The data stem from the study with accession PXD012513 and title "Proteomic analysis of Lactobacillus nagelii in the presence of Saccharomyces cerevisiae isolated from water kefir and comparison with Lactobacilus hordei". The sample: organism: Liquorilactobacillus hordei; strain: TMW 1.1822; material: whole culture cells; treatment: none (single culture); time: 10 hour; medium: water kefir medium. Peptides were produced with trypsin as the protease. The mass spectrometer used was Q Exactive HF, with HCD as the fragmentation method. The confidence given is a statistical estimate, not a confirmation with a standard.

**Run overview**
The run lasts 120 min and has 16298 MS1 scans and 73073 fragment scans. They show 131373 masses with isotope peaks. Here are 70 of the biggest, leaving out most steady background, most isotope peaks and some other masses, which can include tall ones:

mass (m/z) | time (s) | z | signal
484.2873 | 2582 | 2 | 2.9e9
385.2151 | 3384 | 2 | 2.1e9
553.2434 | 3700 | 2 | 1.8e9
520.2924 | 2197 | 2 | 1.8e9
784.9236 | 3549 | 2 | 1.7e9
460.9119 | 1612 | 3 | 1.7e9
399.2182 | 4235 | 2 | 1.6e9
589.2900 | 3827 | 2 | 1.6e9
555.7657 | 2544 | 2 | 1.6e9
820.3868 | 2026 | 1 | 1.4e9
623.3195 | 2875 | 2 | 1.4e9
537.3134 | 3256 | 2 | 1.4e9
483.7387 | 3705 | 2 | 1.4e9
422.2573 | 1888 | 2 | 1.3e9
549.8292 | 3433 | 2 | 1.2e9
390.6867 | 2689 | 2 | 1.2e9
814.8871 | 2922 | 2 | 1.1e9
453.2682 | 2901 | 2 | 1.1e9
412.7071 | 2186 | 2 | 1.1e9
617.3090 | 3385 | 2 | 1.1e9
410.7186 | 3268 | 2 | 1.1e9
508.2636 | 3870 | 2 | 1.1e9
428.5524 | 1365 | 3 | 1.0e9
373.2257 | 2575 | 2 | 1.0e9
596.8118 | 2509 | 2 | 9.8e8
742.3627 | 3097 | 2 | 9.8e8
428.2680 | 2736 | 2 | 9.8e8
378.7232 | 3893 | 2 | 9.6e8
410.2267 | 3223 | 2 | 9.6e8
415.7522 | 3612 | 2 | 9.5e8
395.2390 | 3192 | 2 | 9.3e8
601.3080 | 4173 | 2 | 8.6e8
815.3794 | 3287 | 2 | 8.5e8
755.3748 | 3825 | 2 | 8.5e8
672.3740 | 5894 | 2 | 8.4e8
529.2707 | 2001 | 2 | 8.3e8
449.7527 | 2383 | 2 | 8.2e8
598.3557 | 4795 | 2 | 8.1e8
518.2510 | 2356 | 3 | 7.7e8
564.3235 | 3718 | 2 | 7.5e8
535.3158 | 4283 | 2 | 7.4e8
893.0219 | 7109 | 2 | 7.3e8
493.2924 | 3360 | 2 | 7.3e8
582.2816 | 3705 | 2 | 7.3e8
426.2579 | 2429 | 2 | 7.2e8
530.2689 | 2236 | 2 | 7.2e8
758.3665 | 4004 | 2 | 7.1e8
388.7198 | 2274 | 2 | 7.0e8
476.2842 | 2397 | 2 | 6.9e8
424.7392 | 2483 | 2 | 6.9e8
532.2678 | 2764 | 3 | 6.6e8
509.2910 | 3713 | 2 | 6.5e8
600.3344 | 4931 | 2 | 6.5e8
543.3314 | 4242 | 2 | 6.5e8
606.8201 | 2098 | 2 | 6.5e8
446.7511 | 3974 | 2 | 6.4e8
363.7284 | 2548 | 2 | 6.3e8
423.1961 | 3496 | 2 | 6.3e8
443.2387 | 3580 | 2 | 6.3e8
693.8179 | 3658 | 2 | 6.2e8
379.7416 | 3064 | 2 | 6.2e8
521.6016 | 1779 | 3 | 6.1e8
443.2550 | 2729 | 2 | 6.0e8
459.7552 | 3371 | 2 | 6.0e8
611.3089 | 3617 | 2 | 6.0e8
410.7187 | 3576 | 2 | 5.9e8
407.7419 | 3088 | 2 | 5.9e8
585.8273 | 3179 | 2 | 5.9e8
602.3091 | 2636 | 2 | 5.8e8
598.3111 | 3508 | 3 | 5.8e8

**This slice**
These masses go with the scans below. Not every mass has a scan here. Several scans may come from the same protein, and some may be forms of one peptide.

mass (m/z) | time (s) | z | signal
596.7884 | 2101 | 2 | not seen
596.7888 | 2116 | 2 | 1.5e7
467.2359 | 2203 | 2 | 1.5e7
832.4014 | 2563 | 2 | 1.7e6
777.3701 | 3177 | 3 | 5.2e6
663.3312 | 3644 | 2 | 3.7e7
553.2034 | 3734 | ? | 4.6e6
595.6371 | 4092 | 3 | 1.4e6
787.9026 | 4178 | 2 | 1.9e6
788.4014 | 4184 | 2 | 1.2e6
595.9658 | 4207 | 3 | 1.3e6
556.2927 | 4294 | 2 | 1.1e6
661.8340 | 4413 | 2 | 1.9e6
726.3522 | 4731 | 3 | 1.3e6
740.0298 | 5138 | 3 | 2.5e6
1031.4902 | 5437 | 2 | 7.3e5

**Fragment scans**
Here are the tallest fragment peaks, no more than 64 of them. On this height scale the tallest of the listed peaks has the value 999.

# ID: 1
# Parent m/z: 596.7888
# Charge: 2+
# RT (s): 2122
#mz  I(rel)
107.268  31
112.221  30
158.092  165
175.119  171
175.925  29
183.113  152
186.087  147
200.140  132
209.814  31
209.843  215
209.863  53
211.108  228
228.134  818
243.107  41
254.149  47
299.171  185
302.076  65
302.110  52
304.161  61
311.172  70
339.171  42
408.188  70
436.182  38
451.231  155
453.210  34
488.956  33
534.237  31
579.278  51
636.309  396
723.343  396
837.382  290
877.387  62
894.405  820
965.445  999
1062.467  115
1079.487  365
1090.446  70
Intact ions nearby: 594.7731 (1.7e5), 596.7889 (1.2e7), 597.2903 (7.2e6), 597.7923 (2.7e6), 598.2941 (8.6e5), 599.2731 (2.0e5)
Rank 1: INAGNSGQFER
Estimated confidence: 0.99
Protein: Fe-S cluster assembly protein SufB (BSQ49_06965, A0A3Q8C9R6, Liquorilactobacillus hordei)
Explained peaks:
965.445,y9
894.405,y8
228.134,b2
723.343,y6
636.309,y5
1079.487,y10
837.382,y7
211.108,b2-NH3
299.171,b3
175.119,y1
158.092,y1-NH3
451.231,y3
186.087,int. NA
200.140,a2
1062.467,y10-NH3
877.387,y8-NH3
304.161,y2
243.107,int. NAG
453.210,b5-NH3

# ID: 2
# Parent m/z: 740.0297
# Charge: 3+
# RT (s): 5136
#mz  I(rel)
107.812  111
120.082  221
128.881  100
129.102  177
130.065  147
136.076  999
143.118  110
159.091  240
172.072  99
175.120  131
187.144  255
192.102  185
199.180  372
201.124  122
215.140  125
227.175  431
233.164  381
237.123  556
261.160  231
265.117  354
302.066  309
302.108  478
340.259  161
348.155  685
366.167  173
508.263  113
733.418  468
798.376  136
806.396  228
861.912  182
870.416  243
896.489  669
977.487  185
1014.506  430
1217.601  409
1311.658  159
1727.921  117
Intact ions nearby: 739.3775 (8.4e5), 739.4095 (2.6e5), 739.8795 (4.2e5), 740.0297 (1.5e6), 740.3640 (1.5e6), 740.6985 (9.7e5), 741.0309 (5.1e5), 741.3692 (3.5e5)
Rank 1: YTTIQNWSDNVYSLETKR
Estimated confidence: 0.90
Protein: Fe-S cluster assembly protein SufB (BSQ49_06965, A0A3Q8C9R6, Liquorilactobacillus hordei)
Explained peaks:
136.076,imm(Y)
348.155,b3-H2O
896.489,y7
237.123,a2
733.418,y6
265.117,b2
187.144,int. TI-CO
870.416,y14^2
159.091,imm(W)
806.396,y13^2
977.487,y16^2
861.912,y14-NH3^2
366.167,b3
1311.658,y11
175.120,y1
215.140,int. TI
201.124,int. SL

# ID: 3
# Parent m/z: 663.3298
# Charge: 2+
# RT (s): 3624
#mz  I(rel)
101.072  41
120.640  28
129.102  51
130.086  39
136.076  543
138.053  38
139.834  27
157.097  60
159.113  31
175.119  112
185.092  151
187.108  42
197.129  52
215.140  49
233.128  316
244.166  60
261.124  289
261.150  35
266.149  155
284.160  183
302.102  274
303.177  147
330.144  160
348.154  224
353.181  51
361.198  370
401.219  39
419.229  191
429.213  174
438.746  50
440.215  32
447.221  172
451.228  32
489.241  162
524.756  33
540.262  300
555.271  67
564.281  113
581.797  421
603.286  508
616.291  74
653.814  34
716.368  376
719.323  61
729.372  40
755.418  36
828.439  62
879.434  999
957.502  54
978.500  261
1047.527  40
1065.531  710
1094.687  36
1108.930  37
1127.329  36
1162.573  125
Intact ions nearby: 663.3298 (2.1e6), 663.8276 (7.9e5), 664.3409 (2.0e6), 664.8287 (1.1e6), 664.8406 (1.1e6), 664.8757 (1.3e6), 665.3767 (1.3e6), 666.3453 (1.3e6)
Rank 1: YPSVYLNGEGAR
Estimated confidence: 0.99
Protein: Fe-S cluster assembly protein SufB (BSQ49_06965, A0A3Q8C9R6, Liquorilactobacillus hordei)
Explained peaks:
879.434,y8
1065.531,y10
136.076,imm(Y)
603.286,y6
581.797,y11^2
716.368,y7
233.128,a2
261.124,b2
978.500,y9
348.154,b3
419.229,a4
284.160,int. PSV
429.213,b4-H2O
447.221,b4
489.241,y5
330.144,b3-H2O
266.149,int. PSV-H2O
185.092,int. PS
303.177,y3
1162.573,y11
175.119,y1
157.097,int. PS-CO
187.108,int. SV
1047.527,y10-H2O
524.756,y10-NH3^2
440.215,y8^2
159.113,int. SV-CO

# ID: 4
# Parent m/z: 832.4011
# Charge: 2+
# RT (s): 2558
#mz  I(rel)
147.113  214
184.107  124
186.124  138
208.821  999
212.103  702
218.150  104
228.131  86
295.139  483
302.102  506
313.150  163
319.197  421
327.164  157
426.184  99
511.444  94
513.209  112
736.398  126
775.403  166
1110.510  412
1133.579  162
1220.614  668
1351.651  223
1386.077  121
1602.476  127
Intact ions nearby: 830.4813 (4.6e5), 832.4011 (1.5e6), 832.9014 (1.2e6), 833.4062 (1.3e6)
Rank 1: NPTMSTQEQQSLTAK
Estimated confidence: 0.99
Protein: DUF4811 domain-containing protein (BSQ49_11685, A0A3Q8CAI5, Liquorilactobacillus hordei)
Explained peaks:
212.103,b2
1220.614,y11
295.139,b3-H2O
319.197,y3
1351.651,y12
147.113,y1
313.150,b3
1133.579,y10
184.107,a2
513.209,b5-H2O
218.150,y2
426.184,b4-H2O

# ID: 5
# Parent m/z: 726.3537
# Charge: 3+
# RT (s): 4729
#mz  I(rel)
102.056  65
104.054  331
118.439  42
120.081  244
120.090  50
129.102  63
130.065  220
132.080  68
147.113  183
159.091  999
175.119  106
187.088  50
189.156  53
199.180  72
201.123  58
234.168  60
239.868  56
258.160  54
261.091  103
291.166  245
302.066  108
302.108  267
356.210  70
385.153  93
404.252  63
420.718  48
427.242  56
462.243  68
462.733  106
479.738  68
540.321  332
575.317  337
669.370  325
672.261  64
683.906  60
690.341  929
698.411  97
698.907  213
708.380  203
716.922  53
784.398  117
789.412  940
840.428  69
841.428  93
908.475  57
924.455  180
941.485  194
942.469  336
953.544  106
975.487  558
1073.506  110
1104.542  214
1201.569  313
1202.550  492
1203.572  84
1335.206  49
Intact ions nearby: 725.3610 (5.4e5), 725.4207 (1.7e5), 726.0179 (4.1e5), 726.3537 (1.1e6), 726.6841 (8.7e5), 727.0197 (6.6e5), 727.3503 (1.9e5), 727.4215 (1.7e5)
Rank 1: RAQALEN(deam)GTMEWVDGNLGSK
Estimated confidence: 0.85
Next best: RAQALENGTMEWVDGNLGSK via the M+1 peak 0.05
Protein: Fe-S cluster assembly protein SufB (BSQ49_06965, A0A3Q8C9R6, Liquorilactobacillus hordei)
Explained peaks (first sequence):
159.091,imm(W)
789.412,y8
690.341,y7
975.487,y9
1202.550,b11
575.317,y6
942.469,b9
540.321,b5
104.054,imm(M)
669.370,b6
291.166,y3
1104.542,y10
147.113,y1
924.455,b9-H2O
784.398,b7
1073.506,b10
462.733,b9-H2O^2
261.091,int. ME
841.428,b8
356.210,b3
479.738,y9-NH3^2
102.056,imm(E)
129.102,y1-H2O
404.252,y4
427.242,b4

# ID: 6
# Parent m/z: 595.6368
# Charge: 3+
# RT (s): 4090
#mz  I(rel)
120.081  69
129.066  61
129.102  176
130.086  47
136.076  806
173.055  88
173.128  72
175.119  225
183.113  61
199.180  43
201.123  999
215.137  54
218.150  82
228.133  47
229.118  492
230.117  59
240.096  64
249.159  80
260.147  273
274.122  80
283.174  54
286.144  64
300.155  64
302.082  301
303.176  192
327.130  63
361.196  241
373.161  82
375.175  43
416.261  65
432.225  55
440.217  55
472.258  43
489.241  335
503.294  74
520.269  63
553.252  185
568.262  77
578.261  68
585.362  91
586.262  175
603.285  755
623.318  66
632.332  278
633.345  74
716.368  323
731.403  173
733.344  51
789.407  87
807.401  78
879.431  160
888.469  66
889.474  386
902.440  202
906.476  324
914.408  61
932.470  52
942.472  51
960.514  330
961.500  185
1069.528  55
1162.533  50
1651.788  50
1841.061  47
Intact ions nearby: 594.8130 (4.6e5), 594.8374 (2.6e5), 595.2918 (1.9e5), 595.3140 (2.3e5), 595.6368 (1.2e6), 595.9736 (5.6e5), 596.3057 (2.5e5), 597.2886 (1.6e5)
Compared with scan 3, the neutral mass is about 459.24 Da heavier. Shared peaks include scan 3's y1, y3, y5, y6, y7, y8 and y8^2. Moved by the same mass: that scan's b3 to 807.401 (b7 here), b4 to 906.476 (b8 here).
Rank 1: VTMKYPSVYLNGEGAR
Estimated confidence: 0.99
Protein: Fe-S cluster assembly protein SufB (BSQ49_06965, A0A3Q8C9R6, Liquorilactobacillus hordei)
Explained peaks:
201.123,b2
136.076,imm(Y)
603.285,y6
489.241,y5
906.476,b8
716.368,y7
175.119,y1
303.176,y3
586.262,y6-NH3
879.431,y8
807.401,b7
173.128,a2
623.318,b5
888.469,b8-H2O
129.066,int. GA
183.113,b2-H2O
440.217,y8^2
432.225,y4
1069.528,b9
228.133,int. LN
Likely also present: DIAGTVESIQR (2+, m/z 594.81): b2 229.118, b3 300.155, y3 416.261, y4 503.294, y5 632.332, y6 731.403, y8 889.474, y9 960.514

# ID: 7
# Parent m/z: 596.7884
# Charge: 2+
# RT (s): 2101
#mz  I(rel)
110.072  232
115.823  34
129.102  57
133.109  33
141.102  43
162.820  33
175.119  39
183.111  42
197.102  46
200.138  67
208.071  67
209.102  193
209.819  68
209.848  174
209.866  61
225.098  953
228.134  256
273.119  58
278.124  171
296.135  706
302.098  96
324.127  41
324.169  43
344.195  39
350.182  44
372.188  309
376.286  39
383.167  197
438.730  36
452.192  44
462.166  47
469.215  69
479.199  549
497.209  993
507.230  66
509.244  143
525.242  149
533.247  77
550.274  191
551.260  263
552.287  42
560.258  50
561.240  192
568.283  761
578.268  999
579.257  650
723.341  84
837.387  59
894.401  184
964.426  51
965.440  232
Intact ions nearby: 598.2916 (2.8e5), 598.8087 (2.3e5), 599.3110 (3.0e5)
Same precursor as scan 1 and at about the same time. The peaks in common include scan 1's b2, y1, y6, y7, y8 and y9.
Rank 1: INAGNSGQFER
Estimated confidence: 0.90
Protein: Fe-S cluster assembly protein SufB (BSQ49_06965, A0A3Q8C9R6, Liquorilactobacillus hordei)
Explained peaks:
228.134,b2
965.440,y9
894.401,y8
723.341,y6
200.138,a2
837.387,y7
175.119,y1

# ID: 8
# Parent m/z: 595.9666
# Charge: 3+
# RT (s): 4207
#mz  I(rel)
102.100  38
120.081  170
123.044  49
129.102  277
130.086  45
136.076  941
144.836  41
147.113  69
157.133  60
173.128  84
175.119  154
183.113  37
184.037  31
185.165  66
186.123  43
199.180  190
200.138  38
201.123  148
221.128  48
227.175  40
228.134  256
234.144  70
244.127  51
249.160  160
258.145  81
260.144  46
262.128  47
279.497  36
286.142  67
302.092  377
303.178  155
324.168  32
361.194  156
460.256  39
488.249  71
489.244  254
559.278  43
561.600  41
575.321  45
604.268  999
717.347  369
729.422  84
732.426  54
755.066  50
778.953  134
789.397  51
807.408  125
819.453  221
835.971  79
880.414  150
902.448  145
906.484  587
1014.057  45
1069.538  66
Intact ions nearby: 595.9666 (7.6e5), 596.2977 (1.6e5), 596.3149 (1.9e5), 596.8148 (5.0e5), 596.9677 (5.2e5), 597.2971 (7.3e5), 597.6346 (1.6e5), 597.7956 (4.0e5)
Relative to scan 6, the neutral mass is about 0.99 Da heavier. The peaks in common include that scan's b2, b7, b8, b9, y1, y3 and y5. Moved by the same mass: that scan's y6 to 604.268, y7 to 717.347, y8 to 880.414.
Rank 1: VTMKYPSVYLN(deam)GEGAR
Estimated confidence: 0.99
Protein: Fe-S cluster assembly protein SufB (BSQ49_06965, A0A3Q8C9R6, Liquorilactobacillus hordei)
Explained peaks:
604.268,y6
136.076,imm(Y)
906.484,b8
717.347,y7
489.244,y5
303.178,y3
175.119,y1
880.414,y8
201.123,b2
807.408,b7
173.128,a2
286.142,int. LN(deam)G
1069.538,b9
789.397,b7-H2O
260.144,int. MK
460.256,b4
183.113,b2-H2O

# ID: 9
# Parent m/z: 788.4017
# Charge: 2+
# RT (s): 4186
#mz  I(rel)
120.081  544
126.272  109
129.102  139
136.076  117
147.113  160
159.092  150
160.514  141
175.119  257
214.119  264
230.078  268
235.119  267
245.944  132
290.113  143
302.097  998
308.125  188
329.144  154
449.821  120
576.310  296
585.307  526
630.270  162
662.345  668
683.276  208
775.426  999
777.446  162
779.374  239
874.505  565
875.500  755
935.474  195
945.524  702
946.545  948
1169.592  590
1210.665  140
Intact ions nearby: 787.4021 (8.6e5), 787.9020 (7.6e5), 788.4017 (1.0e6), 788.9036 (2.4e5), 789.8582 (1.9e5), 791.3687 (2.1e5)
Rank 1: VNDNWAVLSTQQAK via the M+2 peak
Estimated confidence: 0.95
Protein: DUF4811 domain-containing protein (BSQ49_11685, A0A3Q8CAI5, Liquorilactobacillus hordei)
Explained peaks:
775.426,y7
945.524,y9
662.345,y6
874.505,y8
214.119,b2
683.276,b6-NH3
147.113,y1
329.144,b3
159.092,imm(W)
129.102,y1-H2O

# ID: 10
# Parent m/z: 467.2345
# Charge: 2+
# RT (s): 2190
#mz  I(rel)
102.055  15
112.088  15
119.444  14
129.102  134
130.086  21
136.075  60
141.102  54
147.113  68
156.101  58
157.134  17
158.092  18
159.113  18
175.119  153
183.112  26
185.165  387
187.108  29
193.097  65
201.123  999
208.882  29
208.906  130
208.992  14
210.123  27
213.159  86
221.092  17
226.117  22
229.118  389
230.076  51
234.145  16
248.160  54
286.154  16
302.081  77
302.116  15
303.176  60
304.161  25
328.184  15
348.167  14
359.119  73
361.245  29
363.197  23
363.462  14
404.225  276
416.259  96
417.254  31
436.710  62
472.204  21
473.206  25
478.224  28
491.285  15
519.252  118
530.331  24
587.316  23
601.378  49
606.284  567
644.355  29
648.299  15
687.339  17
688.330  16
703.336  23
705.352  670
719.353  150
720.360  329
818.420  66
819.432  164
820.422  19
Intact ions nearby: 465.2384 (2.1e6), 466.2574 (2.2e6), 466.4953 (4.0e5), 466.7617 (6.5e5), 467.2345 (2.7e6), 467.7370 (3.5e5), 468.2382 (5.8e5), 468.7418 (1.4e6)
Rank 1: DIVSDTGAR
Estimated confidence: 0.99
Protein: Fe-S cluster assembly protein SufB (BSQ49_06965, A0A3Q8C9R6, Liquorilactobacillus hordei)
Explained peaks:
201.123,a2
705.352,y7
606.284,y6
229.118,b2
185.165,int. IV-CO
404.225,y4
175.119,y1
519.252,y5
213.159,int. IV
303.176,y3
187.108,int. VS
158.092,y1-NH3
159.113,int. VS-CO
687.339,y7-H2O
688.330,y7-NH3
286.154,y3-NH3
328.184,b3
112.088,imm(R-NH3)

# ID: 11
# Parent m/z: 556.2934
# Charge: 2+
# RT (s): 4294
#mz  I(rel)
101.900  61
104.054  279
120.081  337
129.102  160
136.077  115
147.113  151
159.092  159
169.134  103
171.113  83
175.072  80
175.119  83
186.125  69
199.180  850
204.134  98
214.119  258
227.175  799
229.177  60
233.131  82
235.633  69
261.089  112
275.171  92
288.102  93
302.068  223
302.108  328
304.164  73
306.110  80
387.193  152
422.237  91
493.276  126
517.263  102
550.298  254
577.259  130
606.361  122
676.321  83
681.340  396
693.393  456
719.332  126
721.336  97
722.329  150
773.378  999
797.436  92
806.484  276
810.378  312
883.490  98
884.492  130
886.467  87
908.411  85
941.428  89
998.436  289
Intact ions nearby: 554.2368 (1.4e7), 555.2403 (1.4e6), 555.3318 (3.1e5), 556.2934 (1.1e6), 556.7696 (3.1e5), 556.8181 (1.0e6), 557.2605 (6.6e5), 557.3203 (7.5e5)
Rank 1: GTM(ox)LSIAFAGK
Estimated confidence: 0.99
Protein: Fe-S cluster assembly protein SufB (BSQ49_06965, A0A3Q8C9R6, Liquorilactobacillus hordei)
Explained peaks:
693.393,y7
120.081,imm(F)
104.054,imm(M)
806.484,y8
129.102,y1-H2O
147.113,y1
493.276,y5
606.361,y6
204.134,y2
288.102,b3-H2O
275.171,y3
422.237,y4
306.110,b3
186.125,y2-H2O

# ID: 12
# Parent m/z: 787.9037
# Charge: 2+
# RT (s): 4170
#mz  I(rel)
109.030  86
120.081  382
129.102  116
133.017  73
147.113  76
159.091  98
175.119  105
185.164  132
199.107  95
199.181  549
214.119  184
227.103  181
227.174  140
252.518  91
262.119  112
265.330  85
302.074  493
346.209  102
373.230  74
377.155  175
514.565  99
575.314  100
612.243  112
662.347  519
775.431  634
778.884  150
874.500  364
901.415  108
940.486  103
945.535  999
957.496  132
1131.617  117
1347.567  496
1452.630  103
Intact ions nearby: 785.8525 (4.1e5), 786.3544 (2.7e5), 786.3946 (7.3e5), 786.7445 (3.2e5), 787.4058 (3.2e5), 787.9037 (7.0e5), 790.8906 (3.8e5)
Rank 1: VNDNWAVLSTQQAK via the M+1 peak
Estimated confidence: 0.99
Protein: DUF4811 domain-containing protein (BSQ49_11685, A0A3Q8CAI5, Liquorilactobacillus hordei)
Explained peaks:
945.535,y9
775.431,y7
662.347,y6
874.500,y8
214.119,b2
778.884,p-NH3^2
1131.617,y10
129.102,y1-H2O
612.243,b5-NH3
346.209,y3
575.314,y5
159.091,imm(W)
147.113,y1

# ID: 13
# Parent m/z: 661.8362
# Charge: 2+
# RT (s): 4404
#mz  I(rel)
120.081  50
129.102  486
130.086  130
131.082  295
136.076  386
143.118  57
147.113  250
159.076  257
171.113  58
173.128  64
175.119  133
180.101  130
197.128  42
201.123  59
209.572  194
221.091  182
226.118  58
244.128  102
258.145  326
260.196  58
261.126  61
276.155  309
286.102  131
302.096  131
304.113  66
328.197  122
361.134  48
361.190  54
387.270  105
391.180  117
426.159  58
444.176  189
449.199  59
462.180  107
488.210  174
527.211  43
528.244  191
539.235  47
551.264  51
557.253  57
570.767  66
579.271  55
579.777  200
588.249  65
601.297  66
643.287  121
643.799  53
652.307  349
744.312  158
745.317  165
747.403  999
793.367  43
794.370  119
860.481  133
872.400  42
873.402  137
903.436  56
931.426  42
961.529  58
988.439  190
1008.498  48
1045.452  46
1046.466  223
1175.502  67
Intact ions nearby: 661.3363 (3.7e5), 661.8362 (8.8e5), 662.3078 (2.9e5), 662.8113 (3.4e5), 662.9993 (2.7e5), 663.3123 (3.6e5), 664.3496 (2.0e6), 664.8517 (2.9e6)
Rank 1: SASDTIPFNEIK via the M+1 peak
Estimated confidence: 0.99
Protein: Fe-S cluster assembly protein SufB (BSQ49_06965, A0A3Q8C9R6, Liquorilactobacillus hordei)
Explained peaks:
747.403,y6
129.102,y1-H2O
131.082,a2
159.076,b2
147.113,y1
444.176,b5-H2O
488.210,int. PFNE
860.481,y7
286.102,int. SDT-H2O
130.086,y1-NH3
462.180,b5
601.297,int. PFNEI
304.113,int. SDT
961.529,y8
260.196,y2
557.253,b6-H2O
120.081,imm(F)
361.134,b4
1045.452,b10-NH3

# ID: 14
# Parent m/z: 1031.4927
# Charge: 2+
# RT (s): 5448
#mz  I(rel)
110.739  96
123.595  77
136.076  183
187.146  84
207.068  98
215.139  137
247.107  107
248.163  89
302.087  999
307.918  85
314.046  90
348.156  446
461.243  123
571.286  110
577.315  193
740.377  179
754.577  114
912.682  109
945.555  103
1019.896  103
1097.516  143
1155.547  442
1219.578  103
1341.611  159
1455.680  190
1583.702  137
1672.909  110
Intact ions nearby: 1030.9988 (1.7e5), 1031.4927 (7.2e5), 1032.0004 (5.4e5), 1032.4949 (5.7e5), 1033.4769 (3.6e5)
Against scan 2, the neutral mass is about 156.10 Da lighter. Moved by the same mass: that scan's y6 to 577.315 (y5 here), y7 to 740.377 (y6 here), y11 to 1155.547 (y10 here).
Rank 1: YTTIQNWSDNVYSLETK
Estimated confidence: 0.90
Protein: Fe-S cluster assembly protein SufB (BSQ49_06965, A0A3Q8C9R6, Liquorilactobacillus hordei)
Explained peaks:
348.156,b3-H2O
1155.547,y10
577.315,y5
1455.680,y12
136.076,imm(Y)
740.377,y6
1341.611,y11
215.139,int. TI
1583.702,y13
461.243,b4-H2O
247.107,b2-H2O
248.163,y2

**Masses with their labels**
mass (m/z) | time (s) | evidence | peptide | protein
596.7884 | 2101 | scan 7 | INAGNSGQFER | Fe-S cluster assembly protein SufB (A0A3Q8C9R6)
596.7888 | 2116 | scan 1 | INAGNSGQFER | Fe-S cluster assembly protein SufB (A0A3Q8C9R6)
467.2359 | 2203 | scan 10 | DIVSDTGAR | Fe-S cluster assembly protein SufB (A0A3Q8C9R6)
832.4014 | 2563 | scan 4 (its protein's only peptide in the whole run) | NPTMSTQEQQSLTAK | DUF4811 domain-containing protein (A0A3Q8CAI5) (rests on one peptide)
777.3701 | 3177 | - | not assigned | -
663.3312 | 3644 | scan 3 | YPSVYLNGEGAR | Fe-S cluster assembly protein SufB (A0A3Q8C9R6)
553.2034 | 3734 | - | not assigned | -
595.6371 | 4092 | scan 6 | VTMKYPSVYLNGEGAR | Fe-S cluster assembly protein SufB (A0A3Q8C9R6)
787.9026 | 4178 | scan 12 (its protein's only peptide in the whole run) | VNDNWAVLSTQQAK via the M+1 peak | DUF4811 domain-containing protein (A0A3Q8CAI5) (rests on one peptide)
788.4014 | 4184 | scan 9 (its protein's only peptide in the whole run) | VNDNWAVLSTQQAK via the M+2 peak | DUF4811 domain-containing protein (A0A3Q8CAI5) (rests on one peptide)
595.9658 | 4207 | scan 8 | VTMKYPSVYLN(deam)GEGAR | Fe-S cluster assembly protein SufB (A0A3Q8C9R6)
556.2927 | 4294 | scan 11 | GTM(ox)LSIAFAGK | Fe-S cluster assembly protein SufB (A0A3Q8C9R6)
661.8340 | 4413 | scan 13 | SASDTIPFNEIK via the M+1 peak | Fe-S cluster assembly protein SufB (A0A3Q8C9R6)
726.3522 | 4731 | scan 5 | RAQALEN(deam)GTMEWVDGNLGSK | Fe-S cluster assembly protein SufB (A0A3Q8C9R6)
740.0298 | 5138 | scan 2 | YTTIQNWSDNVYSLETKR | Fe-S cluster assembly protein SufB (A0A3Q8C9R6)
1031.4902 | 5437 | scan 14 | YTTIQNWSDNVYSLETK | Fe-S cluster assembly protein SufB (A0A3Q8C9R6)

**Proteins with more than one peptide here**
- Scans 1, 2, 3, 5, 6, 7, 8, 10, 11, 13 and 14: 9 peptides of Fe-S cluster assembly protein SufB (BSQ49_06965, A0A3Q8C9R6, Liquorilactobacillus hordei). These scans cover residues 206-216, 260-332 and 386-397 of its 467 residues.
- Scans 4, 9 and 12: 2 peptides of DUF4811 domain-containing protein (BSQ49_11685, A0A3Q8CAI5, Liquorilactobacillus hordei). These scans cover residues 161-174 and 211-225 of its 248 residues.